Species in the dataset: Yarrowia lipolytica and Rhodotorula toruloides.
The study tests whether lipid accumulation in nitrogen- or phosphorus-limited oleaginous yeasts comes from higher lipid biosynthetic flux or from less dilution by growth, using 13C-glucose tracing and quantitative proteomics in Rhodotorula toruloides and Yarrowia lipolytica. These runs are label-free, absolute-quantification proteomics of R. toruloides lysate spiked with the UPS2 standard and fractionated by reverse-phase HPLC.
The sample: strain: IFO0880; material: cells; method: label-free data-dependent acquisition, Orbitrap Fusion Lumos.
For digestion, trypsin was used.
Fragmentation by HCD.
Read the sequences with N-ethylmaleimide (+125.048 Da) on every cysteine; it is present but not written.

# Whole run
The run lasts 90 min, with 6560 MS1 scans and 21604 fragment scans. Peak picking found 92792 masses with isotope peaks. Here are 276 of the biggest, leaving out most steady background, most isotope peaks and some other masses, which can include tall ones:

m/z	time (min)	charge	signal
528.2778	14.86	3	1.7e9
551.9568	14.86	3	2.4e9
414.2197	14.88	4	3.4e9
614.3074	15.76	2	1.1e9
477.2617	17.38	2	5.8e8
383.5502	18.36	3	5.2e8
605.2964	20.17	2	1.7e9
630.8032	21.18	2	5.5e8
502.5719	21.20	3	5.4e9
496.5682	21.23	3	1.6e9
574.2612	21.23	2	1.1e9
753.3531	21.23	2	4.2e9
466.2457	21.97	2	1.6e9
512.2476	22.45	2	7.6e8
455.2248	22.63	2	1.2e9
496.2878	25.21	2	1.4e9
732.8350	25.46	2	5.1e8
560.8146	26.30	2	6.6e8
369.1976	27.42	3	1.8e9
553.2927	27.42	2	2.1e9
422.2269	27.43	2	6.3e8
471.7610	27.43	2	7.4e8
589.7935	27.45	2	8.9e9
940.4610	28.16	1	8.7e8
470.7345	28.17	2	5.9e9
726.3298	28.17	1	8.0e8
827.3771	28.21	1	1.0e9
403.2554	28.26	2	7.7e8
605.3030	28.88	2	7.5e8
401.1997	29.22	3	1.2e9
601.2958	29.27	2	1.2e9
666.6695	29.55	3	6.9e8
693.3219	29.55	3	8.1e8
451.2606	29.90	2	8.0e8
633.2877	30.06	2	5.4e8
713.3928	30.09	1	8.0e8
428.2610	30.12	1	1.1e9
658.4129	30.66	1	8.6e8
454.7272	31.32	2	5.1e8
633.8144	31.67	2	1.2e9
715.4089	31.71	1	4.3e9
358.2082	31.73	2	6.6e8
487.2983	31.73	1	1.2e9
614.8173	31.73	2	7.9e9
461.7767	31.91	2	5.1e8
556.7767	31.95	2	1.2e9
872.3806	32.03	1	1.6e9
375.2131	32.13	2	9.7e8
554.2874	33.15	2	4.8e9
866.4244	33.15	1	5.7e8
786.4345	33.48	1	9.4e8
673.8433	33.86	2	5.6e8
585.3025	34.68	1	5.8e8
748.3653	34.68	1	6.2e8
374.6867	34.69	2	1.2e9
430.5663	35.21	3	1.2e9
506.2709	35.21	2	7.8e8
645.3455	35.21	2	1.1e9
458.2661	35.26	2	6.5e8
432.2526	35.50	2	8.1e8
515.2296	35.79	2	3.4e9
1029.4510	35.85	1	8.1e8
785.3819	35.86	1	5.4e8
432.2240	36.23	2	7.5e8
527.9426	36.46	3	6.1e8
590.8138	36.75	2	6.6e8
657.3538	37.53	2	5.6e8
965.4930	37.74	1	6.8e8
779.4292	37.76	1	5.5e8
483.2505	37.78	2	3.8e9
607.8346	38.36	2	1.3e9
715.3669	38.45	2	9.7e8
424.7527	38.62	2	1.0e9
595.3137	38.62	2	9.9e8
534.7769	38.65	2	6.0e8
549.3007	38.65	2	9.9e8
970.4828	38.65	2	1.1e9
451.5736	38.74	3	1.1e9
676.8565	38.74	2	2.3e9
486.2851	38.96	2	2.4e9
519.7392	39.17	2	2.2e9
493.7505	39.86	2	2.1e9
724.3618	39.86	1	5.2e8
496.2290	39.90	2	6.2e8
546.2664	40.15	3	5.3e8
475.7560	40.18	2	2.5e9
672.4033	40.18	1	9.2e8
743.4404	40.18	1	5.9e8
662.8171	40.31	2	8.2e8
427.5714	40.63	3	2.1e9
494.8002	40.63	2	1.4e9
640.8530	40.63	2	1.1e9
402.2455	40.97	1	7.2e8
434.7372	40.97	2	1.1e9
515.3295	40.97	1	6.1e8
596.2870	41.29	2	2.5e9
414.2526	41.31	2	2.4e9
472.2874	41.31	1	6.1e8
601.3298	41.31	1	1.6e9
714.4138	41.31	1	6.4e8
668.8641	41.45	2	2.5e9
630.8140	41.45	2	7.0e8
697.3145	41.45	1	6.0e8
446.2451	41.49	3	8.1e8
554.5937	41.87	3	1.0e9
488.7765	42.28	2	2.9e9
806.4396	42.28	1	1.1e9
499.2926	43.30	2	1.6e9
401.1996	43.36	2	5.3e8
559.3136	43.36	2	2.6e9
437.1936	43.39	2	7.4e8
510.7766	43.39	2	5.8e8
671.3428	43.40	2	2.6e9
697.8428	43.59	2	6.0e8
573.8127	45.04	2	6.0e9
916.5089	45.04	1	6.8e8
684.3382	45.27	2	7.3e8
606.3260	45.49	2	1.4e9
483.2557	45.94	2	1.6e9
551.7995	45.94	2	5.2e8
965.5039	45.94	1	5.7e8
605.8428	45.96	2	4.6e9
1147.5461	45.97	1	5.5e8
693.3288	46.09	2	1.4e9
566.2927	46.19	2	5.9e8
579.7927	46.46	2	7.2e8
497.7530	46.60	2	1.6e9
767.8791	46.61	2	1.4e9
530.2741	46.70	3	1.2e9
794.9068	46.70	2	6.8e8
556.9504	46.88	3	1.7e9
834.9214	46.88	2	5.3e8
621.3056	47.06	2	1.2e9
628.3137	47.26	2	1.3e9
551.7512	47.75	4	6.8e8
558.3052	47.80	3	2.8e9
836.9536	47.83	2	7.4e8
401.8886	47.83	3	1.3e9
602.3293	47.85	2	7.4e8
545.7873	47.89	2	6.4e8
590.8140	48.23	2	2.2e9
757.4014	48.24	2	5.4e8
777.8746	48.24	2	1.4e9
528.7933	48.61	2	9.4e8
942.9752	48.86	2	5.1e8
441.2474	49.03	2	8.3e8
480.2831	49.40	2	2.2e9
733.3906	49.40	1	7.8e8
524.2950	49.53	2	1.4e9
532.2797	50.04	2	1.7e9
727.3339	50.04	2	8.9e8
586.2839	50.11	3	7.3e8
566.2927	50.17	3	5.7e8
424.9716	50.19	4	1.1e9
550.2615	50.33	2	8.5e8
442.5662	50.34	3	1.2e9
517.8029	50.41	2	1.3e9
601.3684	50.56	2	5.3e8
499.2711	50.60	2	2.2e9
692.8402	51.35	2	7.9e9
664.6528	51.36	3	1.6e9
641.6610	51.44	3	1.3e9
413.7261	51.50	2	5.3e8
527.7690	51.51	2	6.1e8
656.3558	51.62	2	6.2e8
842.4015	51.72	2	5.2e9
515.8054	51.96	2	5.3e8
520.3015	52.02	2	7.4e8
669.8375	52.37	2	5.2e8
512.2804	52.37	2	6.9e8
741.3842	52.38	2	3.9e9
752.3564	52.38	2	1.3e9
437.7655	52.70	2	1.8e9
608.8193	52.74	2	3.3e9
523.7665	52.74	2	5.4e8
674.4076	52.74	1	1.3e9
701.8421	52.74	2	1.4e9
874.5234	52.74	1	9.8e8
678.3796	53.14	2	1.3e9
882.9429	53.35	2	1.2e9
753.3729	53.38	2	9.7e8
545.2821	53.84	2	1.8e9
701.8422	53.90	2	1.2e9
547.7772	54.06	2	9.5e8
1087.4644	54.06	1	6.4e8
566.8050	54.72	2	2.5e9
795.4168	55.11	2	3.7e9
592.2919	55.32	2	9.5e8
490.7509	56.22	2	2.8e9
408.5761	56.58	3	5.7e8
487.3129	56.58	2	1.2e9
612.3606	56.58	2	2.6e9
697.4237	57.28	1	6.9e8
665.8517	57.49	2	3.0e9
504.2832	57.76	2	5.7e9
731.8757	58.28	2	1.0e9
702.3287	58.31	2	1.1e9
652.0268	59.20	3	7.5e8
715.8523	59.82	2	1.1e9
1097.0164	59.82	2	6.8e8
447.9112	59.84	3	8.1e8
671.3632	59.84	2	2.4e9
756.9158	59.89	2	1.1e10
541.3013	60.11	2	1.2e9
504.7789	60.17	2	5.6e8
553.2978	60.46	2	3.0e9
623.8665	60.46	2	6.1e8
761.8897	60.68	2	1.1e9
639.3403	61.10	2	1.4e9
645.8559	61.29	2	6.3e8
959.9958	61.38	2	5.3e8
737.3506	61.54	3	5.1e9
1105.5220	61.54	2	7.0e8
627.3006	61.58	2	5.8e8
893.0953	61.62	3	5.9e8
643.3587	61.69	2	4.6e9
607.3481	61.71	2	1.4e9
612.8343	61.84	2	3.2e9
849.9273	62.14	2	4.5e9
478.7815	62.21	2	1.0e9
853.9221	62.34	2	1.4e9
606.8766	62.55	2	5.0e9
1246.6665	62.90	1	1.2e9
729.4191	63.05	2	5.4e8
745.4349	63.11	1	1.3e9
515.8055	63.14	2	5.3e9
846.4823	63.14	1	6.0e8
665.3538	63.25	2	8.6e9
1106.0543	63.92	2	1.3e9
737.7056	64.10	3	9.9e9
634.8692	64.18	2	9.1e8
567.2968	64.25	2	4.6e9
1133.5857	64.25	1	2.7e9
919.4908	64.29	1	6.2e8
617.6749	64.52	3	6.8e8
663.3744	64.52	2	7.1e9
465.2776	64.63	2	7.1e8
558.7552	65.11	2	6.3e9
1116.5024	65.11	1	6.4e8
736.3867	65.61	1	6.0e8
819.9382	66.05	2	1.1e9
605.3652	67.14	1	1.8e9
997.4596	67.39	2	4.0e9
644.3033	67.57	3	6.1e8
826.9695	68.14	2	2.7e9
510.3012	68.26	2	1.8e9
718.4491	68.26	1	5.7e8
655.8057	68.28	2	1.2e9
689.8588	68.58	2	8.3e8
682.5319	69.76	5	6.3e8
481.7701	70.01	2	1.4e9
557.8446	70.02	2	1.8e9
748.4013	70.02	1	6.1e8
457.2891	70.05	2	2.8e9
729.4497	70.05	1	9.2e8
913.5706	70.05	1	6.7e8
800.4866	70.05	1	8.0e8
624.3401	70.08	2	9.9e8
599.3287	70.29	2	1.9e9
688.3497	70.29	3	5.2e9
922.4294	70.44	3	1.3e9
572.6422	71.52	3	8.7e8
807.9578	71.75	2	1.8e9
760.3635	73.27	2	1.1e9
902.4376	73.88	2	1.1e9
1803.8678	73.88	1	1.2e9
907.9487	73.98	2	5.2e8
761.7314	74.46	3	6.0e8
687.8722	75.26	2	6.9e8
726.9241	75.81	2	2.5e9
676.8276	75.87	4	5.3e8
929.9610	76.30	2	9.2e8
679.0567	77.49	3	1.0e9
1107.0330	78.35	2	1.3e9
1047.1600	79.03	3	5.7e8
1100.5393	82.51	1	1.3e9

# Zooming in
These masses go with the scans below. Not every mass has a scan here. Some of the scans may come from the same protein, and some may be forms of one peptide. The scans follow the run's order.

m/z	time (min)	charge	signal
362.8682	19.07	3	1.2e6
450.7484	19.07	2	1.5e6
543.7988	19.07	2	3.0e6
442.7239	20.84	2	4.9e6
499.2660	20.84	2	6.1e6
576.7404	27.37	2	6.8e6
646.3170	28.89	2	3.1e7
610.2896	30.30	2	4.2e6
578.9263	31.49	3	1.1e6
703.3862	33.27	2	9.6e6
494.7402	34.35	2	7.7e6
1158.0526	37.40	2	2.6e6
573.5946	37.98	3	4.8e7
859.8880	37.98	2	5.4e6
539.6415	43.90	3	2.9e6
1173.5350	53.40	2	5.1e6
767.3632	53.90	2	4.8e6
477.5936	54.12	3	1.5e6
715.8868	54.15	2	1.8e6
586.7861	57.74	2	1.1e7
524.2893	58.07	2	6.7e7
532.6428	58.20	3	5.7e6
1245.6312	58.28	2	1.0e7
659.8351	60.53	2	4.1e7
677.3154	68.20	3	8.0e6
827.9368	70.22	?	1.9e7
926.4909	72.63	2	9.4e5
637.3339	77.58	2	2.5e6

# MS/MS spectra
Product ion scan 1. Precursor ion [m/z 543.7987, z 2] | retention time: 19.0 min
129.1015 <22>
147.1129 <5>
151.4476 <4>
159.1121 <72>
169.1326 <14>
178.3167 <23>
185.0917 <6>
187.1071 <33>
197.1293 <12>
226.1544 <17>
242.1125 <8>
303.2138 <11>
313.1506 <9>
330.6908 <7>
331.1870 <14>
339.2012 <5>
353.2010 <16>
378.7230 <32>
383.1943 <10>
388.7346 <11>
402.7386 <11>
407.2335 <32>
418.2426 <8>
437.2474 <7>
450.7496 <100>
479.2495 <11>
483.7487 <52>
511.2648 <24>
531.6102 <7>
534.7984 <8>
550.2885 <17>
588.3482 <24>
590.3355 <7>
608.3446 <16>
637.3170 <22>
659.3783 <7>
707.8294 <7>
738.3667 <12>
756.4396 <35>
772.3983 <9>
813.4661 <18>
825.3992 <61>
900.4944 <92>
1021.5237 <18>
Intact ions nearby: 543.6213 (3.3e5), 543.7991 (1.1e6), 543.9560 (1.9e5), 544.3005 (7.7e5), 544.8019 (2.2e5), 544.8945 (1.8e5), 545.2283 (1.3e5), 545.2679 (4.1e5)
Interpreted peaks:
y1: 147.11
y2: 303.21
y3: 418.24
y5: 588.35
y6: 659.38
y7: 756.44
y7(2+): 378.72
y8: 813.47
y8(2+): 407.23
y9: 900.49
y9(2+): 450.75
b2: 187.11
y1-H2O: 129.10
b4-H2O: 313.15
a2: 159.11
parent-H2O(2+): 534.80
internal SGP: 242.11
internal PAGI: 339.20
Call: SVSGPAGIDRK
Estimated confidence: 0.99
Lower-ranked matches: nothing close
Source protein: Chitin synthase activator (AAT19DRAFT_11639, A0A2S9ZW51)

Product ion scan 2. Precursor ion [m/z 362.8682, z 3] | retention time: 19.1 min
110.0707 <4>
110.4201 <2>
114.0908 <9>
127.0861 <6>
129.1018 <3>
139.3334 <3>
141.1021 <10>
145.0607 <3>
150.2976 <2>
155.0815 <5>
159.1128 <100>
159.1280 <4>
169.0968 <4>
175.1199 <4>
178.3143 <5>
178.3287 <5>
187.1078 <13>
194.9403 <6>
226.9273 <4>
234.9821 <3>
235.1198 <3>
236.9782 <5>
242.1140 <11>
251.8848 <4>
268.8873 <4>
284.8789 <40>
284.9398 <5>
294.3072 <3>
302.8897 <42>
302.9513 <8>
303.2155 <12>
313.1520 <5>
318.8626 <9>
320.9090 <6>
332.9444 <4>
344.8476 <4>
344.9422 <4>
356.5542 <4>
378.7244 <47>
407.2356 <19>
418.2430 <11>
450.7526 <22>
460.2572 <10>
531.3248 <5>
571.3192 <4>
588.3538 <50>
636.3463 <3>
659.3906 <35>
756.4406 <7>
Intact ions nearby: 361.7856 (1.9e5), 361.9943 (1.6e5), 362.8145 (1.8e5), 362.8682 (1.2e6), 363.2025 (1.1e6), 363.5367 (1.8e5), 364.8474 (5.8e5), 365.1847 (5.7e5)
Same neutral mass as scan 1, at another charge and at about the same time. The peaks in common include that scan's y2, y3, y5, y6, y7, y7(2+), y8(2+) and y9(2+).
Interpreted peaks:
y2: 303.22
y3: 418.24
y4: 531.32
y5: 588.35
y6: 659.39
y7: 756.44
y7(2+): 378.72
y8(2+): 407.24
y9(2+): 450.75
b2: 187.11
y1-H2O: 129.10
y5-NH3: 571.32
b2-H2O: 169.10
b4-H2O: 313.15
a2: 159.11
internal GP-CO: 127.09
internal SG: 145.06
internal GP: 155.08
internal SGP: 242.11
Call: SVSGPAGIDRK
Estimated confidence: 0.99
Lower-ranked matches: nothing close
Source protein: Chitin synthase activator (AAT19DRAFT_11639, A0A2S9ZW51)

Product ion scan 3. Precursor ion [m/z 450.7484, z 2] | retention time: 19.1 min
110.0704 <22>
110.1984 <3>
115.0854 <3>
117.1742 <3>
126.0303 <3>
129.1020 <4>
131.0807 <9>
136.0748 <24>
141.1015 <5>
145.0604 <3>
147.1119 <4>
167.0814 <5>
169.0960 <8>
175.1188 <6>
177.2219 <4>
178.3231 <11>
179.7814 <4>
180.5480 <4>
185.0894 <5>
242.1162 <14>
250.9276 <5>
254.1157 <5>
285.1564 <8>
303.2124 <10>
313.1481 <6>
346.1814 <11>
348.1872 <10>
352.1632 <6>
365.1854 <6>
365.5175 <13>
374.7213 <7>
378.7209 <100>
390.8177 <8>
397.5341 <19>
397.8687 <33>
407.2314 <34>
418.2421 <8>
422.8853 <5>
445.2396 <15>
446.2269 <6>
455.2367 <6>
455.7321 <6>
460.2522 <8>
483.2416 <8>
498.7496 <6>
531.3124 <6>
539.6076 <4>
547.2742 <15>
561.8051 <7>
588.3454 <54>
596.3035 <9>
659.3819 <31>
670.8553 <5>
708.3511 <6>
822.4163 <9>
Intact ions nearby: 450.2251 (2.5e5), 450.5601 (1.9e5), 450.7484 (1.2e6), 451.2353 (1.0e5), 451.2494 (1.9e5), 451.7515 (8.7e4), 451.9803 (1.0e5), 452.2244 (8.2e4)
Compared with scan 2, this peptide measures about 186.10 Da lighter. The two peak together, so the shorter may have broken off the longer in the ion source. Shared peaks include that scan's y2, y3, y5, y6, y7(2+) and y8(2+).
Interpreted peaks:
y1: 147.11
y2: 303.21
y3: 418.24
y5: 588.35
y6: 659.38
y7(2+): 378.72
y8(2+): 407.23
b2: 145.06
b3: 242.12
b4: 313.15
y1-H2O: 129.10
b5-H2O: 352.16
a4: 285.16
internal PA-CO: 141.10
internal PA: 169.10
Call: SGPAGIDRK
Estimated confidence: 0.99
Lower-ranked matches: nothing close
Source protein: Chitin synthase activator (AAT19DRAFT_11639, A0A2S9ZW51)

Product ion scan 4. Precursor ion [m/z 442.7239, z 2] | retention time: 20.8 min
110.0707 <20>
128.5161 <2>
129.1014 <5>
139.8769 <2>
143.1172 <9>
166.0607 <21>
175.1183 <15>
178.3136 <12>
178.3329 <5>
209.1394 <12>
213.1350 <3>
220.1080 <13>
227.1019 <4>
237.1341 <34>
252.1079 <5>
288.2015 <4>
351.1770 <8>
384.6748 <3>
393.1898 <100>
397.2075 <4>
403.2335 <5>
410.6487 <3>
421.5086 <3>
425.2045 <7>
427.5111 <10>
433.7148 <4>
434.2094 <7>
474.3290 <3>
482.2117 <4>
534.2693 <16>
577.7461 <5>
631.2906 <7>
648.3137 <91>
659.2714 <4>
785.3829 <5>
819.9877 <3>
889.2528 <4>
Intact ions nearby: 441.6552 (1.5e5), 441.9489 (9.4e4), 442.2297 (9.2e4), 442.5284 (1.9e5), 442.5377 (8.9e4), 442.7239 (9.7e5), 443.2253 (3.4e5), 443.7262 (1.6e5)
Interpreted peaks:
y1: 175.12
y3: 403.23
y4: 534.27
y5: 648.31
y6(2+): 393.19
b2: 237.13
b3: 351.18
b4: 482.21
y5-NH3: 631.29
y6-NH3(2+): 384.67
a2: 209.14
parent-H2O(2+): 433.71
parent-NH3(2+): 434.21
internal HN: 252.11
imm H: 110.07
Call: VHNMVER
Estimated confidence: 0.99
Lower-ranked matches: nothing close
Source protein: D-lactate dehydrogenase (cytochrome) (AAT19DRAFT_13328, A0A2T0AE67)

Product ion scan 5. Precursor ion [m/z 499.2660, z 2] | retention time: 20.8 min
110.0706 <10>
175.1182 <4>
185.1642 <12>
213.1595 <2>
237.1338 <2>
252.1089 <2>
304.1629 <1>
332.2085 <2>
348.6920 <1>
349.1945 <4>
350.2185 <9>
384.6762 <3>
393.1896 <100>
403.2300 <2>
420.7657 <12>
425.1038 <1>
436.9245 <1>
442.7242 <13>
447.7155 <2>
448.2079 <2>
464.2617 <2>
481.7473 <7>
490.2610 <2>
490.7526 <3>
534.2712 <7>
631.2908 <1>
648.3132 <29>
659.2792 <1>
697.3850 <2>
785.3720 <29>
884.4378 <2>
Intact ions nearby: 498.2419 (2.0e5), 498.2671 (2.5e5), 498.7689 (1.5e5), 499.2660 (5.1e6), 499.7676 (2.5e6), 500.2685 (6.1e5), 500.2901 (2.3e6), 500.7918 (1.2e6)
Compared with scan 4, this peptide measures about 113.08 Da heavier. The two peak together, so the shorter may have broken off the longer in the ion source. Shared peaks include scan 4's y1, y3, y4, y5 and y6(2+). Shifted by that mass: that scan's b2 to 350.22 (b3 here), b3 to 464.26 (b4 here).
Interpreted peaks:
y1: 175.12
y2: 304.16
y3: 403.23
y4: 534.27
y5: 648.31
y6: 785.37
y6(2+): 393.19
y7: 884.44
y7(2+): 442.72
b2: 213.16
b3: 350.22
b4: 464.26
y5-NH3: 631.29
y6-NH3(2+): 384.68
b3-H2O: 332.21
a2: 185.16
parent-H2O(2+): 490.26
parent-NH3(2+): 490.75
internal VH: 237.13
internal HN: 252.11
imm H: 110.07
Call: LVHNMVER
Estimated confidence: 0.99
Lower-ranked matches: nothing close
Source protein: D-lactate dehydrogenase (cytochrome) (AAT19DRAFT_13328, A0A2T0AE67)

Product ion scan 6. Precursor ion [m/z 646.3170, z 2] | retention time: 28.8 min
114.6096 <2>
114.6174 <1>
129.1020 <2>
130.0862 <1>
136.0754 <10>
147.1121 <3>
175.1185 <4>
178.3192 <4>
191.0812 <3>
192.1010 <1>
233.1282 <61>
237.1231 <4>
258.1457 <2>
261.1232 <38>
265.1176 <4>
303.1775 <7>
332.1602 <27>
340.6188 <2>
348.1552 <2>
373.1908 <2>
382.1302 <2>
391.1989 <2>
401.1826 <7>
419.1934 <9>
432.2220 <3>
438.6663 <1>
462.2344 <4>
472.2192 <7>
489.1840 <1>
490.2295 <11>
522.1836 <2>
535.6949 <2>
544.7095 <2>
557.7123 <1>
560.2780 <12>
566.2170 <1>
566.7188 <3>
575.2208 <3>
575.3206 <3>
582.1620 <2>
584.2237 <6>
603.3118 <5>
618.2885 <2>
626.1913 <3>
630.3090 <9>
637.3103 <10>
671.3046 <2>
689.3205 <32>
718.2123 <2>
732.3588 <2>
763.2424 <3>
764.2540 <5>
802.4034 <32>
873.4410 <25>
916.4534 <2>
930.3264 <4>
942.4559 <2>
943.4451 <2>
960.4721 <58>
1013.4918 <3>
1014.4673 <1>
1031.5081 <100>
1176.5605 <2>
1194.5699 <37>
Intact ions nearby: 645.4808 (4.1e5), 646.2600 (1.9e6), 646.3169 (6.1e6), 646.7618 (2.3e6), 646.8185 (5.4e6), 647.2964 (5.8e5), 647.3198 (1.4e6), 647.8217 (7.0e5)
Interpreted peaks:
y1: 175.12
y2: 303.18
y3: 432.22
y4: 560.28
y5: 689.32
y6: 802.40
y7: 873.44
y8: 960.47
y9: 1031.51
y10: 1194.57
b2: 261.12
b3: 332.16
b4: 419.19
b5: 490.23
b6: 603.31
b7: 732.36
y5-H2O: 671.30
y8-H2O: 942.46
y8-NH3: 943.45
y9-H2O: 1013.49
y10-H2O: 1176.56
b4-H2O: 401.18
b5-H2O: 472.22
a2: 233.13
a4: 391.20
a5: 462.23
a6: 575.32
parent-H2O(2+): 637.31
imm Y: 136.08
Call: PYASAIEQEQR
Estimated confidence: 0.99
Lower-ranked matches: nothing close
Source protein: BY PROTMAP: gi|647401031|emb|CDR46961.1| RHTO0S13e04104g1_1 [Rhodosporidium toruloides] (FGENESH: predicted gene_18.59, A0A0K3CS35)

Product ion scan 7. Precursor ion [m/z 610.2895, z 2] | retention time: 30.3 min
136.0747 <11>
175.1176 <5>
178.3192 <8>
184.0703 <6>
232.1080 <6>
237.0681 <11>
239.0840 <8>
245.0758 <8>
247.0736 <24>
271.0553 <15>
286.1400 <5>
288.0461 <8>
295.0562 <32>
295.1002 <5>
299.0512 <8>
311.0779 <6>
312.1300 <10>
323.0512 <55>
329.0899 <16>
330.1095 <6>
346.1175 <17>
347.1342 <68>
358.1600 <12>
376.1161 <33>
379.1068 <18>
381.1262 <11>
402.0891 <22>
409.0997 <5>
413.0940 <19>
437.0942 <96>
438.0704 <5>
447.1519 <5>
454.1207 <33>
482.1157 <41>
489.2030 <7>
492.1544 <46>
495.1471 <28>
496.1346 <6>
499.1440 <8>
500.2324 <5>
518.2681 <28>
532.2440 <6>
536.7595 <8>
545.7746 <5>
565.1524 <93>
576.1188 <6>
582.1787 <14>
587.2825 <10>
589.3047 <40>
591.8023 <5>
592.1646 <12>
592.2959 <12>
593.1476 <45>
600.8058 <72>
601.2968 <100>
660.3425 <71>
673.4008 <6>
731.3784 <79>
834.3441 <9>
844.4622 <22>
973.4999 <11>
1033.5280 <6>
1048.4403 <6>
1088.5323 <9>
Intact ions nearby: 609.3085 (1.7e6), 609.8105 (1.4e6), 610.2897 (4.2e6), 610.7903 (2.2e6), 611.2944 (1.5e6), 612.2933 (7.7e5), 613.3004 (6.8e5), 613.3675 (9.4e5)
Interpreted peaks:
y1: 175.12
y4: 518.27
y5: 589.30
y6: 660.34
y7: 731.38
y8: 844.46
y9: 973.50
y10: 1088.53
b2: 247.07
b3: 376.12
b4: 489.20
internal DEL: 358.16
Call: MDELAAASQQR
Estimated confidence: 0.99
Lower-ranked matches: nothing close
Source protein: RHTO0S03e06018g1_1 (RHTO0S_03e06018g, A0A061AKV2)

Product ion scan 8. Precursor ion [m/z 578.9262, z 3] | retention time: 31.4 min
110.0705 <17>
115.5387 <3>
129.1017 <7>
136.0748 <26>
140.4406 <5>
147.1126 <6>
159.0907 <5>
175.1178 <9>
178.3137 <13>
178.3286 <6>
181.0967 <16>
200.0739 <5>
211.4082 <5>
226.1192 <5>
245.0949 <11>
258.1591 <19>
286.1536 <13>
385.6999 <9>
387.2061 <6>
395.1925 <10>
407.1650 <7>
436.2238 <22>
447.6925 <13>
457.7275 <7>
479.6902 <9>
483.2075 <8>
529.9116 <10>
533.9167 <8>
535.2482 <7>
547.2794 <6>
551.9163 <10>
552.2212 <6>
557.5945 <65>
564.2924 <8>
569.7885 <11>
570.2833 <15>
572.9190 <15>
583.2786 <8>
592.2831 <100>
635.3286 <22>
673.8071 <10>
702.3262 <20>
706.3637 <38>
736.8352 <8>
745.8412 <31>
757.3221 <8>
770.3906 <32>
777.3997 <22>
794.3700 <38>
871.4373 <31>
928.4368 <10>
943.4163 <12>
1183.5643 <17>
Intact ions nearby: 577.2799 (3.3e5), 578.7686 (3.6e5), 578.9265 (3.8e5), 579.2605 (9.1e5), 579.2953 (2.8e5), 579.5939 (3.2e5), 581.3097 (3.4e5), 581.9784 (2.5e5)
Interpreted peaks:
y1: 175.12
y4: 436.22
y5: 564.29
y6: 635.33
y7: 706.36
y8: 777.40
y9(2+): 457.73
y12: 1183.56
y12(2+): 592.28
y13(2+): 673.81
y14(2+): 702.33
y15(2+): 745.84
y16(2+): 794.37
y16(3+): 529.91
b2: 245.09
b5: 552.22
b9(2+): 479.69
y11-NH3(2+): 535.25
y12-H2O(2+): 583.28
y15-H2O(2+): 736.84
b2-CH4SO: 181.10
parent-CH4SO(3+): 557.59
parent-H2O(3+): 572.92
internal PGDH: 407.17
imm H: 110.07
imm Y: 136.07
Call: M(ox)PSGYPGDHAAAQGFGR
Estimated confidence: 0.99
Lower-ranked matches: nothing close
Source protein: BY PROTMAP: gi|647401031|emb|CDR46961.1| RHTO0S13e04104g1_1 [Rhodosporidium toruloides] (FGENESH: predicted gene_18.59, A0A0K3CS35)

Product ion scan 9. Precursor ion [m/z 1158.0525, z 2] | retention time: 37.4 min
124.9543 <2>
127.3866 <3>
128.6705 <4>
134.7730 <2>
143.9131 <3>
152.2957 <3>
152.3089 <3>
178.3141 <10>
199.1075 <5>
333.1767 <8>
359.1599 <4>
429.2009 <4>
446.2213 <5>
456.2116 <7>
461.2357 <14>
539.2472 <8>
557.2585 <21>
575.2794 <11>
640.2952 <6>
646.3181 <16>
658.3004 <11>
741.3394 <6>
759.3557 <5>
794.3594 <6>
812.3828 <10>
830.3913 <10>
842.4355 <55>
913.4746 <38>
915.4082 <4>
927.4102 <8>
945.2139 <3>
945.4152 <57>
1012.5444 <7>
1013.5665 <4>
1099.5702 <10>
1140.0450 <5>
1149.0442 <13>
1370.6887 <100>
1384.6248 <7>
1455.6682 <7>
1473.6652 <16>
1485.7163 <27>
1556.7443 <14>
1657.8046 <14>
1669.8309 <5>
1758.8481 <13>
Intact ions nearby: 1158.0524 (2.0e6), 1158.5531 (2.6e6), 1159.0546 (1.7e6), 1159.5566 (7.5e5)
Interpreted peaks:
y3: 333.18
y5: 461.24
y6: 575.28
y7: 646.32
y9: 842.44
y10: 913.47
y11: 1012.54
y12: 1099.57
y15: 1370.69
y16: 1485.72
y17: 1556.74
y18: 1657.80
y19: 1758.85
b2: 199.11
b4: 429.20
b5: 557.26
b6: 658.30
b7: 759.36
b8: 830.39
b9: 945.42
b15: 1473.67
b5-H2O: 539.25
b6-H2O: 640.30
b7-H2O: 741.34
b8-H2O: 812.38
b9-H2O: 927.41
b14-H2O: 1384.62
b15-H2O: 1455.67
parent-H2O(2+): 1149.04
internal PTEQ: 456.21
Call: TPTEQTTADPSSSVAPVANGAGEK
Estimated confidence: 0.99
Lower-ranked matches: nothing close
Source protein: Cell wall surface anchor family protein (AAT19DRAFT_15075, A0A2T0A9R3)

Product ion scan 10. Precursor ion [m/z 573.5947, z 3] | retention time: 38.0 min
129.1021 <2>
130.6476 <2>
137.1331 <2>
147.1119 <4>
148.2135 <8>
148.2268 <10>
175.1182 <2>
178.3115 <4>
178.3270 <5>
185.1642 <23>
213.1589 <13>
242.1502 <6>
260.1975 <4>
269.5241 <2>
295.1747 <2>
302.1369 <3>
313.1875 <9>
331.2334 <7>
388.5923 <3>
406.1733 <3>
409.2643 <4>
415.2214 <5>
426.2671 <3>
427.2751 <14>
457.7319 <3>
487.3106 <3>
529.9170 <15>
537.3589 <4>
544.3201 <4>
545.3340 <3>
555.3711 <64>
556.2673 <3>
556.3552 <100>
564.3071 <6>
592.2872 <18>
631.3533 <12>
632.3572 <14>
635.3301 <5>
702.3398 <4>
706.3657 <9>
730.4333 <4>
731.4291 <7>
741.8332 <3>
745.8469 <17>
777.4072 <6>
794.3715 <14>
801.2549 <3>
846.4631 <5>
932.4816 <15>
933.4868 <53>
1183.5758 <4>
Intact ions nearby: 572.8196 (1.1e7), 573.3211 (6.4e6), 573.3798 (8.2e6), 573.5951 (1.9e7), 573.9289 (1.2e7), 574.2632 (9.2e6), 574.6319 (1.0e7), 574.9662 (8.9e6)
Against scan 8, the neutral mass is about 15.99 Da lighter. The peaks in common include scan 8's y8, y9(2+), y12, y12(2+), y14(2+), y15(2+), y16(2+) and y16(3+).
Interpreted peaks:
y1: 175.12
y6: 635.33
y7: 706.37
y8: 777.41
y9(2+): 457.73
y12: 1183.58
y12(2+): 592.29
y14(2+): 702.34
y15(2+): 745.85
y16(2+): 794.37
y16(3+): 529.92
Call: MPSGYPGDHAAAQGFGR
Estimated confidence: 0.99
Lower-ranked matches: nothing close
Source protein: BY PROTMAP: gi|647401031|emb|CDR46961.1| RHTO0S13e04104g1_1 [Rhodosporidium toruloides] (FGENESH: predicted gene_18.59, A0A0K3CS35)

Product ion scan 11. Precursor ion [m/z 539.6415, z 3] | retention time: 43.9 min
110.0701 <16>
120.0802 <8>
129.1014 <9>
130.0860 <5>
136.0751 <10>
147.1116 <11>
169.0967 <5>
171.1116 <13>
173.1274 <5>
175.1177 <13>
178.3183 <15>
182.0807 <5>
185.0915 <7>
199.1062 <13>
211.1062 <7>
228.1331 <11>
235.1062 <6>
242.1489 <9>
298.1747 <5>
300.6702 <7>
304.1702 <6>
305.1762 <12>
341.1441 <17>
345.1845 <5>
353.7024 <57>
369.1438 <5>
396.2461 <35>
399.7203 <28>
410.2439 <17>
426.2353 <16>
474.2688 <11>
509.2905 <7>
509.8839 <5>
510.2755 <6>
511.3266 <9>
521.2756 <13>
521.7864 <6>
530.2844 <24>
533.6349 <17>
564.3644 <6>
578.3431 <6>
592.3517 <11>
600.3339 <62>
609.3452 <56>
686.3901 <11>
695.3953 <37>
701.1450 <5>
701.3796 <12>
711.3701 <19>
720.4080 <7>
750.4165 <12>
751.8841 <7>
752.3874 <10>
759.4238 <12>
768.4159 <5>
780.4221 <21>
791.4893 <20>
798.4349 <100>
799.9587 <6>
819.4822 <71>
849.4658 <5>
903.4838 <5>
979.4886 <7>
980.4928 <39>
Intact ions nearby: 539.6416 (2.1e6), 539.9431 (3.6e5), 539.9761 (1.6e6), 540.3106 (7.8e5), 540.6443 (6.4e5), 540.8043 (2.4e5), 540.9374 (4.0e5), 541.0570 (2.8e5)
Interpreted peaks:
y1: 147.11
y5: 600.33
y5(2+): 300.67
y6: 701.38
y7: 798.43
y7(2+): 399.72
y13(2+): 695.40
y14(2+): 759.42
b2: 228.13
b6: 609.35
b6(2+): 305.18
b7(2+): 353.70
b8: 819.48
b8(2+): 410.24
b10(2+): 509.29
y1-H2O: 129.10
y1-NH3: 130.09
y7-H2O: 780.42
y13-H2O(2+): 686.39
y14-H2O(2+): 750.42
b2-NH3: 211.11
a8: 791.49
parent-H2O(3+): 533.63
internal PA: 169.10
internal PT-CO: 171.11
internal PT: 199.11
internal QI: 242.15
internal PDQ: 341.14
Call: VQGRPAPLPTPDQIK
Estimated confidence: 0.99
Lower-ranked matches: nothing close
Source protein: Cell wall surface anchor family protein (AAT19DRAFT_15075, A0A2T0A9R3)

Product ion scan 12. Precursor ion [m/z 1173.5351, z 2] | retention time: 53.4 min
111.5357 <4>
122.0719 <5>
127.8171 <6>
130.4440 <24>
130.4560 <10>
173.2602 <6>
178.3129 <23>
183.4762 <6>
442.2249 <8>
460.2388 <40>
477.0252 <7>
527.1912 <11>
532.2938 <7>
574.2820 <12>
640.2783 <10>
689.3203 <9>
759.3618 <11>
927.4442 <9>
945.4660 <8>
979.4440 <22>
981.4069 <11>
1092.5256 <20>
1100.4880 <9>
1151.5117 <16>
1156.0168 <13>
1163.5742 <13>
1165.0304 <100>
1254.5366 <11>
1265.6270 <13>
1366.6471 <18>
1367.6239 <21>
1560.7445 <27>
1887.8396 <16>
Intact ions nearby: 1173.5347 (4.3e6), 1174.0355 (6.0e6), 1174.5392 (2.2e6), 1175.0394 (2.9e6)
Interpreted peaks:
y4: 460.24
y5: 574.28
y7: 759.36
y9: 979.44
y10: 1092.53
y11: 1163.57
b9: 981.41
b12: 1254.54
b13: 1367.62
b21(2+): 1100.49
y4-H2O: 442.22
b5-H2O: 527.19
b6-H2O: 640.28
parent-NH3(2+): 1165.03
Call: CAGTSLEGHTTALGYANNPSEK
Estimated confidence: 0.90
Lower-ranked matches: nothing close
Source protein: D-lactate dehydrogenase (cytochrome) (AAT19DRAFT_13328, A0A2T0AE67)

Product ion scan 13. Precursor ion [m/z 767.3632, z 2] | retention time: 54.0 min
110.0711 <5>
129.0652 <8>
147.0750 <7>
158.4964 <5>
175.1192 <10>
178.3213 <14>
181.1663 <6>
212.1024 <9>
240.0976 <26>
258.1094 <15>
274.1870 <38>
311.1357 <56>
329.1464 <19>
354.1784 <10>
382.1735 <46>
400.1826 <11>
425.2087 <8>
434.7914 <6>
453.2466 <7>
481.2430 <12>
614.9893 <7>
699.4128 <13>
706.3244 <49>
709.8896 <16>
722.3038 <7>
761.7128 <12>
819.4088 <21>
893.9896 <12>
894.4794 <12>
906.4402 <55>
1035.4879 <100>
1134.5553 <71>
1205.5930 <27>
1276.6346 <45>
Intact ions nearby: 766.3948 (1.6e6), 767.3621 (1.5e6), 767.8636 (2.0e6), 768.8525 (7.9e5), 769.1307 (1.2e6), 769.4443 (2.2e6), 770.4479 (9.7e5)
Interpreted peaks:
y1: 175.12
y2: 274.19
y6: 706.32
y7: 819.41
y8: 906.44
y9: 1035.49
y10: 1134.56
y11: 1205.59
y12: 1276.63
b2: 258.11
b3: 329.15
b4: 400.18
b2-H2O: 240.10
b3-H2O: 311.14
b4-H2O: 382.17
b5-H2O: 481.24
Call: EQAAVESLGEMDVR
Estimated confidence: 0.99
Lower-ranked matches: nothing close
Source protein: BY PROTMAP: gi|342319036|gb|EGU10988.1| Proteophosphoglycan ppg4 [Rhodotorula glutinis ATCC 204091] (FGENESH: predicted gene_14.71, A0A0K3CQA3)

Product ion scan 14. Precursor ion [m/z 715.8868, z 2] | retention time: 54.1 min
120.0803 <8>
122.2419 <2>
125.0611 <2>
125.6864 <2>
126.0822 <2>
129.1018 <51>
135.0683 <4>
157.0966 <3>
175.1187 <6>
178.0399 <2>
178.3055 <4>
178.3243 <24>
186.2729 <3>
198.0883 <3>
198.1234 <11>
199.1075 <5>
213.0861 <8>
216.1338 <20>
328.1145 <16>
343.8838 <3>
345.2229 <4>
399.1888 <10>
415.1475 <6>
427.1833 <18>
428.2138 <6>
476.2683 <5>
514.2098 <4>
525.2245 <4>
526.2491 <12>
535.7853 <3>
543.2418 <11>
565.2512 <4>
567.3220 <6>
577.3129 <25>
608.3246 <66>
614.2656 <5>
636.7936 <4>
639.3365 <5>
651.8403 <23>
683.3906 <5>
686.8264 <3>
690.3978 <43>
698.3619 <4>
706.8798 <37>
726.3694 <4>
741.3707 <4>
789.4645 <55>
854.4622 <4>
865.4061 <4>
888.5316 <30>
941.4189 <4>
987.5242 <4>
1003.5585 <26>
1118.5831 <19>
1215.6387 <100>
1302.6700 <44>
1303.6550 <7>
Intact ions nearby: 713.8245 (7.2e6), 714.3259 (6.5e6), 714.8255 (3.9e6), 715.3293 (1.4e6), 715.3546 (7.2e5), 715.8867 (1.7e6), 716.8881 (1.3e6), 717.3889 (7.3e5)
Interpreted peaks:
y1: 175.12
y3: 345.22
y4: 476.27
y5: 577.31
y6: 690.40
y7: 789.46
y8: 888.53
y9: 1003.56
y10: 1118.58
y11: 1215.64
y11(2+): 608.32
y12: 1302.67
y12(2+): 651.84
b2: 216.13
b4: 428.21
b5: 543.24
b7: 741.37
b8: 854.46
b2-H2O: 198.12
b2-NH3: 199.11
b5-H2O: 525.22
parent-H2O(2+): 706.88
internal PD: 213.09
internal PDD: 328.11
internal SPDD: 415.15
internal PDDV: 427.18
internal PDDVV: 526.25
internal PDDVVI: 639.34
Call: KSPDDVVITMAVR
Estimated confidence: 0.99
Lower-ranked matches: nothing close
Source protein: RHTO0S03e06018g1_1 (RHTO0S_03e06018g, A0A061AKV2)

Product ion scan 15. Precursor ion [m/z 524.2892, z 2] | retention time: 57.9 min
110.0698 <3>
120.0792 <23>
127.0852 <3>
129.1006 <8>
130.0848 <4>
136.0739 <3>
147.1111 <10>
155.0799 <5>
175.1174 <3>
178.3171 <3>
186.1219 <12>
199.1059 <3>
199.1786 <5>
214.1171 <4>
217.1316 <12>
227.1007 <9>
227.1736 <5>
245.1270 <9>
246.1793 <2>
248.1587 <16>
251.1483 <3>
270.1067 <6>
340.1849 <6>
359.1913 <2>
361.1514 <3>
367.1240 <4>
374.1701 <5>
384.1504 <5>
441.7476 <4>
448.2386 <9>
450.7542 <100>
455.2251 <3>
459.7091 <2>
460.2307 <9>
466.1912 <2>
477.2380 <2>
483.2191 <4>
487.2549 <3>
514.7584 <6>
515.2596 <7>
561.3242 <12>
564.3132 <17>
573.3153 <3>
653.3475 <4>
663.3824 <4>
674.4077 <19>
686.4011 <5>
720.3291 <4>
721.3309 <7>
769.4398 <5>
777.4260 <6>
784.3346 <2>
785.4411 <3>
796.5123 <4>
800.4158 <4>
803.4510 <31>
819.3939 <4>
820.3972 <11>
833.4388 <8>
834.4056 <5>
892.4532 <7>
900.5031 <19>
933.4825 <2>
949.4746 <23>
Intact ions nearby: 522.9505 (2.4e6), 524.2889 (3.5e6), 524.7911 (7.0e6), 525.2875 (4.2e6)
Interpreted peaks:
y1: 147.11
y2: 248.16
y4: 448.24
y5: 561.32
y6: 674.41
y7: 803.45
y8: 900.50
y8(2+): 450.75
b2: 245.13
b3: 374.17
b4: 487.25
b7: 800.42
y1-H2O: 129.10
y1-NH3: 130.08
y3-H2O: 359.19
y7-H2O: 785.44
y8-H2O(2+): 441.75
a2: 217.13
internal PE-CO: 199.11
internal LI-CO: 199.18
internal PE: 227.10
internal LI: 227.17
internal PEL: 340.18
internal PELIAE: 653.35
imm F: 120.08
Call: FPELIAETK
Estimated confidence: 0.99
Lower-ranked matches: nothing close
Source protein: D-lactate dehydrogenase (cytochrome) (AAT19DRAFT_13328, A0A2T0AE67)
Likely co-fragmented peptide: NVM(ox)LLPMGR/2 at m/z 523.78, with y1 175.12, b2 214.12, b3 361.15, y4 460.23, y5 573.32, y6 686.40, y7 833.44

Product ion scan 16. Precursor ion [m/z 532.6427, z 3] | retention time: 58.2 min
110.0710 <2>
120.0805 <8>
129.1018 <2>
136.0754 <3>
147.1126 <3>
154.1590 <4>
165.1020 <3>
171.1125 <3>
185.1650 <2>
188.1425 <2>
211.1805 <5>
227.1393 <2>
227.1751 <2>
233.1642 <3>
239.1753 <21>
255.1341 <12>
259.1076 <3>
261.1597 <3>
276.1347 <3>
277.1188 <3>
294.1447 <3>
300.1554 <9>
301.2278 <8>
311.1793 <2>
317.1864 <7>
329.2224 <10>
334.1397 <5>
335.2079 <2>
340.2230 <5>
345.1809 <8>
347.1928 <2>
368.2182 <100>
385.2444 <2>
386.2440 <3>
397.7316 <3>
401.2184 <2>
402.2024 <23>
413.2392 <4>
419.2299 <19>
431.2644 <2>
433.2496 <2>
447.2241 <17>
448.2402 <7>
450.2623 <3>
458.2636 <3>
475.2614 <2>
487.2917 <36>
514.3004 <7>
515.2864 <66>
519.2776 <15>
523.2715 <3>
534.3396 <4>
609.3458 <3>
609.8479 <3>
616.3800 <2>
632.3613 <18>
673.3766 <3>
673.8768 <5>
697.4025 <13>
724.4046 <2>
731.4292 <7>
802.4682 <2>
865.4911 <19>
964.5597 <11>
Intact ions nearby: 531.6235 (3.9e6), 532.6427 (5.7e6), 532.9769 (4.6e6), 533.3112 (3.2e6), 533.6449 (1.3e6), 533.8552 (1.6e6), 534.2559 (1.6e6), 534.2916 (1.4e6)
Interpreted peaks:
y1: 147.11
y3: 347.19
y4: 448.24
y5: 519.28
y6: 632.36
y7: 731.43
y8: 802.47
y9(2+): 450.26
b5: 534.34
b6: 697.40
b7(2+): 397.73
b8: 865.49
b8(2+): 433.25
b9: 964.56
y1-H2O: 129.10
a2: 185.17
internal VIAT: 385.24
imm H: 110.07
imm Y: 136.08
Call: LVIHAYPAVIATAEK
Estimated confidence: 0.99
Lower-ranked matches: nothing close
Source protein: BY PROTMAP: gi|342321441|gb|EGU13375.1| putative Chloride channel [Rhodotorula glutinis ATCC 204091] (FGENESH: predicted gene_2.631, A0A0K3CEH9)

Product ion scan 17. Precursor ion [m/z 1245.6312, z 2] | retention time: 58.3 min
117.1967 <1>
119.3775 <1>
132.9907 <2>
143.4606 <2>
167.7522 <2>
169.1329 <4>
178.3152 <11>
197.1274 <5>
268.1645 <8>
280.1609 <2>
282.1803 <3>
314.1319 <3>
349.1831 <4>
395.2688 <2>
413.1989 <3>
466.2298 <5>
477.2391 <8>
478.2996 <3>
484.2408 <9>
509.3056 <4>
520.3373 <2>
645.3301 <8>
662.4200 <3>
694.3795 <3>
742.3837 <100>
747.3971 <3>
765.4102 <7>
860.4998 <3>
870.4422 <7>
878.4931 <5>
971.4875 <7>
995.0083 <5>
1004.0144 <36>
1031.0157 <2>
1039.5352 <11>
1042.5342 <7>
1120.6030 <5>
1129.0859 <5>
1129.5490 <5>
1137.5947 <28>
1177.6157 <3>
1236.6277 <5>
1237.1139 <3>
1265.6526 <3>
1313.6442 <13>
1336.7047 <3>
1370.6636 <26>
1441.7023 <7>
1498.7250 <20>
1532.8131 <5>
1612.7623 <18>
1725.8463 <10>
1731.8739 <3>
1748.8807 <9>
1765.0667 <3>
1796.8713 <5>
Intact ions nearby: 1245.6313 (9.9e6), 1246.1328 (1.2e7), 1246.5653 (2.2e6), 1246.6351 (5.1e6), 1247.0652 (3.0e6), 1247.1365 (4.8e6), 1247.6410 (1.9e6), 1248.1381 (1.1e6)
Interpreted peaks:
y3: 349.18
y5: 477.24
y7: 645.33
y8: 742.38
y9: 870.44
y10: 971.49
y11: 1042.53
y12: 1129.55
y14: 1313.64
y15: 1370.66
y16: 1441.70
y17: 1498.73
y18: 1612.76
y19: 1725.85
y20: 1796.87
y22(2+): 1004.01
y23(2+): 1039.54
y25(2+): 1137.59
b3: 314.13
b4: 413.20
b5: 484.24
b7: 694.38
b8: 765.41
b9: 878.49
b12: 1120.60
b13: 1177.62
b19: 1748.88
y22-H2O(2+): 995.01
y23-NH3(2+): 1031.02
y25-NH3(2+): 1129.09
b5-H2O: 466.23
b8-H2O: 747.40
b19-NH3: 1731.87
parent-H2O(2+): 1236.63
parent-NH3(2+): 1237.11
internal PV-CO: 169.13
internal PV: 197.13
internal PVA: 268.16
internal APL: 282.18
internal PVAPL: 478.30
internal PLALN: 509.31
Call: SEPVAPLALNGAGPSSATQPPAGASSR
Estimated confidence: 0.99
Lower-ranked matches: nothing close
Source protein: BY PROTMAP: gi|342319036|gb|EGU10988.1| Proteophosphoglycan ppg4 [Rhodotorula glutinis ATCC 204091] (FGENESH: predicted gene_14.71, A0A0K3CQA3)

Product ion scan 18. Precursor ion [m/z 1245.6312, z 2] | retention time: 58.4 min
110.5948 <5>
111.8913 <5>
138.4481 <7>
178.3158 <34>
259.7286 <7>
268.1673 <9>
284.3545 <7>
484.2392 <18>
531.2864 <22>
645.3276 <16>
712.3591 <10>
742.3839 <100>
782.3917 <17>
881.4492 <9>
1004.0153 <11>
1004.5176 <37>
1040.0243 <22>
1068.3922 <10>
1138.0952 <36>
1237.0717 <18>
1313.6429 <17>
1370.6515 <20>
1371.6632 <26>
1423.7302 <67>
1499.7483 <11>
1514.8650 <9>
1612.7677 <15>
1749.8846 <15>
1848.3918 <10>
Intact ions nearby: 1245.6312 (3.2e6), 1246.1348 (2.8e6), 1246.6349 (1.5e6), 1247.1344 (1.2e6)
Same precursor as scan 17 and at about the same time. Shared peaks include that scan's b5, y7, y8, y14, y18 and y22(2+).
Interpreted peaks:
y7: 645.33
y8: 742.38
y14: 1313.64
y18: 1612.77
y22(2+): 1004.02
b5: 484.24
internal PVA: 268.17
Call: SEPVAPLALNGAGPSSATQPPAGASSR
Estimated confidence: 0.60
Lower-ranked matches: none of these [0.40]
Source protein: BY PROTMAP: gi|342319036|gb|EGU10988.1| Proteophosphoglycan ppg4 [Rhodotorula glutinis ATCC 204091] (FGENESH: predicted gene_14.71, A0A0K3CQA3), if the peptide is right

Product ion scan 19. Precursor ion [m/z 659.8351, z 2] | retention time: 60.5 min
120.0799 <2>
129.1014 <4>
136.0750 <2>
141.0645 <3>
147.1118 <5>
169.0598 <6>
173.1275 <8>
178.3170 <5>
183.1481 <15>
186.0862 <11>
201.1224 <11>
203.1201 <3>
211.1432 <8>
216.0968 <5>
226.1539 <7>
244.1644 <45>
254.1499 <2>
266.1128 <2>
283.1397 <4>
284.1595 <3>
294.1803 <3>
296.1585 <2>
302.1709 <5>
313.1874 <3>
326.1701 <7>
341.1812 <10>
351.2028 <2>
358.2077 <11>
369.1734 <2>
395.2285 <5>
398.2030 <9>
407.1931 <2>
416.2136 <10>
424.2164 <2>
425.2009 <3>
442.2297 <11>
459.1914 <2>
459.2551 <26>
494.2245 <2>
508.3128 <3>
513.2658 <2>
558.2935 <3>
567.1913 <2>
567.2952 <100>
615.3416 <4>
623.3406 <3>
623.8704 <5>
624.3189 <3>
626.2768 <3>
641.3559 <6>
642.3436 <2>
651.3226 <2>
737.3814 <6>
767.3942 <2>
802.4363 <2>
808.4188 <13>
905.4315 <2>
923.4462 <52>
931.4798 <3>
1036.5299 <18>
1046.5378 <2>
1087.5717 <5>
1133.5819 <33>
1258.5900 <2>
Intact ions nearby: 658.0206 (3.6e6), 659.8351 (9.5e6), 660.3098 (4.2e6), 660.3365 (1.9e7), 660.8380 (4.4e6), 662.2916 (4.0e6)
Interpreted peaks:
y1: 147.11
y2: 294.18
y3: 395.23
y4: 508.31
y5: 623.34
y6: 737.38
y7: 808.42
y8: 923.45
y9: 1036.53
y10: 1133.58
y10(2+): 567.30
y11(2+): 624.32
b2: 186.09
b3: 283.14
y1-H2O: 129.10
y8-H2O: 905.43
y10-H2O(2+): 558.29
b2-NH3: 169.06
b3-NH3: 266.11
b5-NH3: 494.22
parent-NH3(2+): 651.32
internal PL-CO: 183.15
internal PL: 211.14
internal PLD: 326.17
internal PLDAND: 626.28
imm F: 120.08
Call: ANPLDANDLTFK
Estimated confidence: 0.99
Lower-ranked matches: nothing close
Source protein: histidine kinase (FGENESH: predicted gene_11.303, A0A0K3CRZ3)

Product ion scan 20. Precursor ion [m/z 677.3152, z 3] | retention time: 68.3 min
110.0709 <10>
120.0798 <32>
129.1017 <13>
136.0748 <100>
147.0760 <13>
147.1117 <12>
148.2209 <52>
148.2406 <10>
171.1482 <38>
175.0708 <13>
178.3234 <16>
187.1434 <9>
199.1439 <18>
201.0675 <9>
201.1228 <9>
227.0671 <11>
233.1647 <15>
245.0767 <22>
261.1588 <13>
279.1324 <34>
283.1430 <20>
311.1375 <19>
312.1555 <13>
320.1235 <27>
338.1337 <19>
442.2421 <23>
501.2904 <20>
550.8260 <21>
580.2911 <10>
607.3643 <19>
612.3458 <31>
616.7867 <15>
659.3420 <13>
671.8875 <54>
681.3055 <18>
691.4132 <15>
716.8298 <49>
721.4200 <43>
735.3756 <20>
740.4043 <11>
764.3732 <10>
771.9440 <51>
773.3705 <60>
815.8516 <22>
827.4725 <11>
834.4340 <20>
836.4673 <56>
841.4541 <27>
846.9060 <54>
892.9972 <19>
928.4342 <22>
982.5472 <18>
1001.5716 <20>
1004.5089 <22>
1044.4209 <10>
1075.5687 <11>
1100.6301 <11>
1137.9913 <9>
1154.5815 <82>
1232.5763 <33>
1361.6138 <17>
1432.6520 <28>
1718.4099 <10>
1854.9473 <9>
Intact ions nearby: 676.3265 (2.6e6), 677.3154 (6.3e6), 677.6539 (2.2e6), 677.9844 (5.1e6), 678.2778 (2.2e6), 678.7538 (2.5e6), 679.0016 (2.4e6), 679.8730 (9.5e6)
Interpreted peaks:
y1: 147.11
y4: 442.24
y6: 612.35
y7: 740.40
y8: 841.45
y9: 1004.51
y10: 1232.58
y10(2+): 616.79
y11: 1361.61
y11(2+): 681.31
y12: 1432.65
y12(2+): 716.83
y13(2+): 773.37
y14(2+): 846.91
y15(2+): 928.43
b2: 175.07
b3: 338.13
y1-H2O: 129.10
y13-H2O(2+): 764.37
b3-H2O: 320.12
a2: 147.08
internal FL-CO: 233.16
internal FL: 261.16
internal YF-CO: 283.14
internal YF: 311.14
imm H: 110.07
imm F: 120.08
imm Y: 136.07
Call: SSYFLAECYTQGIGTHK
Estimated confidence: 0.99
Lower-ranked matches: nothing close
Source protein: Chitin synthase activator (AAT19DRAFT_11639, A0A2S9ZW51)

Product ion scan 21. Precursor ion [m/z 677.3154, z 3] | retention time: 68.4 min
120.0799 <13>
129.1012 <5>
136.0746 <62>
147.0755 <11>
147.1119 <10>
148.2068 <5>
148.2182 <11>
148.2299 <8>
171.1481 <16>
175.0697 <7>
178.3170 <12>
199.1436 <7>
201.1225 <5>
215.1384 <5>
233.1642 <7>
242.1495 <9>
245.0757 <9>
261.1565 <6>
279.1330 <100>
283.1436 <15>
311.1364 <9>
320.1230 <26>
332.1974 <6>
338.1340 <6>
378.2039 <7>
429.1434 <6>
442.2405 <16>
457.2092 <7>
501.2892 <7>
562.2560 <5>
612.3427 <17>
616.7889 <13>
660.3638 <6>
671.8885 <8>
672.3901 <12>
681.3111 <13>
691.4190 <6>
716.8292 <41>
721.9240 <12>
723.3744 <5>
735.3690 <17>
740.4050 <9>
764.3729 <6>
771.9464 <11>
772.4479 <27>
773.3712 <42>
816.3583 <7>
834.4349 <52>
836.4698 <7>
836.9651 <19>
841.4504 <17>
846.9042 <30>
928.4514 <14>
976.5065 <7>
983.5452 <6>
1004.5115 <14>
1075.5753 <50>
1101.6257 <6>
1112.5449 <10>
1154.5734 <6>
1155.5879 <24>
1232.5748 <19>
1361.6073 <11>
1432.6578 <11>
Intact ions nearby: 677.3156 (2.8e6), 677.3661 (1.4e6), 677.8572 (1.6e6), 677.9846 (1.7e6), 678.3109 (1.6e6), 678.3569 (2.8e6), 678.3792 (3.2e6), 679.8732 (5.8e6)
The same precursor as scan 20 and at about the same time. The peaks in common include that scan's y10, y10(2+), y11, y11(2+), y12, y12(2+), y13(2+) and y14(2+).
Interpreted peaks:
y1: 147.11
y4: 442.24
y6: 612.34
y7: 740.41
y8: 841.45
y9: 1004.51
y10: 1232.57
y10(2+): 616.79
y11: 1361.61
y11(2+): 681.31
y12: 1432.66
y12(2+): 716.83
y13(2+): 773.37
y14(2+): 846.90
b2: 175.07
b3: 338.13
y1-H2O: 129.10
y7-NH3: 723.37
y13-H2O(2+): 764.37
b3-H2O: 320.12
a2: 147.08
internal YF-CO: 283.14
internal YF: 311.14
internal FLA: 332.20
internal AEC: 429.14
imm F: 120.08
imm Y: 136.07
Call: SSYFLAECYTQGIGTHK
Estimated confidence: 0.99
Lower-ranked matches: nothing close
Source protein: Chitin synthase activator (AAT19DRAFT_11639, A0A2S9ZW51)

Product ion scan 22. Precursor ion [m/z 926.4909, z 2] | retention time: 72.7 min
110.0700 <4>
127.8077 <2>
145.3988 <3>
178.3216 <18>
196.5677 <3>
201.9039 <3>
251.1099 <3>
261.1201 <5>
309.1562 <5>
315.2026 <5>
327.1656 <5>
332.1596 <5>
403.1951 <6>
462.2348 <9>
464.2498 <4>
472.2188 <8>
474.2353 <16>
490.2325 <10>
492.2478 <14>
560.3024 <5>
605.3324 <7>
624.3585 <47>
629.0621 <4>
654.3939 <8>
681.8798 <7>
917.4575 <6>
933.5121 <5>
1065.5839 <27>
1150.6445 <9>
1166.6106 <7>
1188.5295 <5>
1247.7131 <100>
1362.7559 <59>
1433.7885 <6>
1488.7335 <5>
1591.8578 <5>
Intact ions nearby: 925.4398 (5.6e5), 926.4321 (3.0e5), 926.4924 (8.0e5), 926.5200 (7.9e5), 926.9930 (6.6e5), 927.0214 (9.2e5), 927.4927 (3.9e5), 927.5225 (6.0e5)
Interpreted peaks:
y6: 654.39
y10: 1065.58
y13: 1362.76
y13(2+): 681.88
y14: 1433.79
y16: 1591.86
b2: 261.12
b3: 332.16
b5: 490.23
b5-H2O: 472.22
a5: 462.23
internal PASA: 327.17
Call: YPASAPVTPAGWPLATPR
Estimated confidence: 0.90
Lower-ranked matches: nothing close
Source protein: BY PROTMAP: gi|342319036|gb|EGU10988.1| Proteophosphoglycan ppg4 [Rhodotorula glutinis ATCC 204091] (FGENESH: predicted gene_14.71, A0A0K3CQA3)

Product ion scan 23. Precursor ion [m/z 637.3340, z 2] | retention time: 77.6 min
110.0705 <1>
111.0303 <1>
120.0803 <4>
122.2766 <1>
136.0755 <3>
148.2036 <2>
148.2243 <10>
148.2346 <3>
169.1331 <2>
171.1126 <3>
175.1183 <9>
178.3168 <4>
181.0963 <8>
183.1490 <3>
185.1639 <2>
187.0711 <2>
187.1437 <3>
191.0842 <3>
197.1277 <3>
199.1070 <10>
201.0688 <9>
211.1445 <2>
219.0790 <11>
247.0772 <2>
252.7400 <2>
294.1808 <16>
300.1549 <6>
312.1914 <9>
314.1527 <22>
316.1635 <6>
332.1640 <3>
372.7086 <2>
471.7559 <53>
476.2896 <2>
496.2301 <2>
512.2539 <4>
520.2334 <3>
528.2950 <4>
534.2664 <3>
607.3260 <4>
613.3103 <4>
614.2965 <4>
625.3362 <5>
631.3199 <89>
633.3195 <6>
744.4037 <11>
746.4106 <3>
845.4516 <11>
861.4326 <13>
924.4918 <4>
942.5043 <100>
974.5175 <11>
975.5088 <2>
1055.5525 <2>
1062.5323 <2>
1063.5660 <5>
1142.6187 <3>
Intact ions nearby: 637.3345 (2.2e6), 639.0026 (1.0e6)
Interpreted peaks:
y1: 175.12
y4: 534.27
y5: 631.32
y5(2+): 316.16
y6: 744.40
y6(2+): 372.71
y7: 845.45
y8: 942.50
y8(2+): 471.76
y9(2+): 528.30
y10: 1142.62
b2: 219.08
b3: 332.16
y5-H2O: 613.31
y5-NH3: 614.30
y8-H2O: 924.49
b2-H2O: 201.07
b3-H2O: 314.15
b5-H2O: 512.25
b6-H2O: 625.34
a2: 191.08
internal PT-CO: 171.11
internal PT-H2O: 181.10
internal IP-CO: 183.15
internal PT: 199.11
internal IP: 211.14
internal IPT-H2O: 294.18
internal IPT: 312.19
imm F: 120.08
Call: MSIPTIPPFDR
Estimated confidence: 0.99
Lower-ranked matches: nothing close
Source protein: BY PROTMAP: gi|647401031|emb|CDR46961.1| RHTO0S13e04104g1_1 [Rhodosporidium toruloides] (FGENESH: predicted gene_18.59, A0A0K3CS35)

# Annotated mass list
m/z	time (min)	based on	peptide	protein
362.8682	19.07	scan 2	SVSGPAGIDRK	Chitin synthase activator (A0A2S9ZW51)
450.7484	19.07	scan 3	SGPAGIDRK	Chitin synthase activator (A0A2S9ZW51)
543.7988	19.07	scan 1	SVSGPAGIDRK	Chitin synthase activator (A0A2S9ZW51)
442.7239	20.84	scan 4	VHNMVER	D-lactate dehydrogenase (cytochrome) (A0A2T0AE67)
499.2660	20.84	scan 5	LVHNMVER	D-lactate dehydrogenase (cytochrome) (A0A2T0AE67)
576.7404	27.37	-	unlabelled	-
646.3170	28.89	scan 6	PYASAIEQEQR	BY PROTMAP: gi|647401031|emb|CDR46961.1| RHTO0S13e04104g1_1 [Rhodosporidium toruloides] (A0A0K3CS35)
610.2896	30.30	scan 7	MDELAAASQQR	RHTO0S03e06018g1_1 (A0A061AKV2)
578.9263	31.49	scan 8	M(ox)PSGYPGDHAAAQGFGR	BY PROTMAP: gi|647401031|emb|CDR46961.1| RHTO0S13e04104g1_1 [Rhodosporidium toruloides] (A0A0K3CS35)
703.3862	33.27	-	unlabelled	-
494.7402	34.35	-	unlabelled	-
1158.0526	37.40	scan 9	TPTEQTTADPSSSVAPVANGAGEK	Cell wall surface anchor family protein (A0A2T0A9R3)
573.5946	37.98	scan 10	MPSGYPGDHAAAQGFGR	BY PROTMAP: gi|647401031|emb|CDR46961.1| RHTO0S13e04104g1_1 [Rhodosporidium toruloides] (A0A0K3CS35)
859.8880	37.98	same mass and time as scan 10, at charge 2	MPSGYPGDHAAAQGFGR	BY PROTMAP: gi|647401031|emb|CDR46961.1| RHTO0S13e04104g1_1 [Rhodosporidium toruloides] (A0A0K3CS35)
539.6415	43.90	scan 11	VQGRPAPLPTPDQIK	Cell wall surface anchor family protein (A0A2T0A9R3)
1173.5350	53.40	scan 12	CAGTSLEGHTTALGYANNPSEK	D-lactate dehydrogenase (cytochrome) (A0A2T0AE67)
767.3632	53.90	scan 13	EQAAVESLGEMDVR	BY PROTMAP: gi|342319036|gb|EGU10988.1| Proteophosphoglycan ppg4 [Rhodotorula glutinis ATCC 204091] (A0A0K3CQA3)
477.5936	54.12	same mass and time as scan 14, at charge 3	KSPDDVVITMAVR	RHTO0S03e06018g1_1 (A0A061AKV2)
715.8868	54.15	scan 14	KSPDDVVITMAVR	RHTO0S03e06018g1_1 (A0A061AKV2)
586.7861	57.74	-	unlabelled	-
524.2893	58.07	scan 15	FPELIAETK	D-lactate dehydrogenase (cytochrome) (A0A2T0AE67)
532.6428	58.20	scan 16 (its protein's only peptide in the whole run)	LVIHAYPAVIATAEK	BY PROTMAP: gi|342321441|gb|EGU13375.1| putative Chloride channel [Rhodotorula glutinis ATCC 204091] (A0A0K3CEH9) (rests on one peptide)
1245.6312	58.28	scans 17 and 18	SEPVAPLALNGAGPSSATQPPAGASSR	BY PROTMAP: gi|342319036|gb|EGU10988.1| Proteophosphoglycan ppg4 [Rhodotorula glutinis ATCC 204091] (A0A0K3CQA3)
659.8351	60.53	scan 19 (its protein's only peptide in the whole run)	ANPLDANDLTFK	histidine kinase (A0A0K3CRZ3) (rests on one peptide)
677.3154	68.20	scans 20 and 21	SSYFLAECYTQGIGTHK	Chitin synthase activator (A0A2S9ZW51)
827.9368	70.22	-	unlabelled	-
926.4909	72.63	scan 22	YPASAPVTPAGWPLATPR	BY PROTMAP: gi|342319036|gb|EGU10988.1| Proteophosphoglycan ppg4 [Rhodotorula glutinis ATCC 204091] (A0A0K3CQA3)
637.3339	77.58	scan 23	MSIPTIPPFDR	BY PROTMAP: gi|647401031|emb|CDR46961.1| RHTO0S13e04104g1_1 [Rhodosporidium toruloides] (A0A0K3CS35)

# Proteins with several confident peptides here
- Scans 1, 2, 3, 20 and 21: 3 peptides of Chitin synthase activator (AAT19DRAFT_11639, A0A2S9ZW51). These scans cover residues 329-345 and 677-687 of its 832 residues.
- Scans 4, 5, 12 and 15: 4 peptides of D-lactate dehydrogenase (cytochrome) (AAT19DRAFT_13328, A0A2T0AE67). These scans cover residues 170-191, 477-485 and 524-531 of its 593 residues.
- Scans 6, 8, 10 and 23: 3 peptides of BY PROTMAP: gi|647401031|emb|CDR46961.1| RHTO0S13e04104g1_1 [Rhodosporidium toruloides] (FGENESH: predicted gene_18.59, A0A0K3CS35). These scans cover residues 818-834, 866-876 and 980-990 of its 1045 residues.
- Scans 7 and 14: 2 peptides of RHTO0S03e06018g1_1 (RHTO0S_03e06018g, A0A061AKV2). These scans cover residues 23-35 and 188-198 of its 420 residues.
- Scans 9 and 11: 2 peptides of Cell wall surface anchor family protein (AAT19DRAFT_15075, A0A2T0A9R3). These scans cover residues 124-147 and 937-951 of its 1331 residues.
- Scans 13, 17 and 22: 3 peptides of BY PROTMAP: gi|342319036|gb|EGU10988.1| Proteophosphoglycan ppg4 [Rhodotorula glutinis ATCC 204091] (FGENESH: predicted gene_14.71, A0A0K3CQA3). These scans cover residues 58-71, 164-190 and 1500-1517 of its 1700 residues. Scan 18 may belong here too.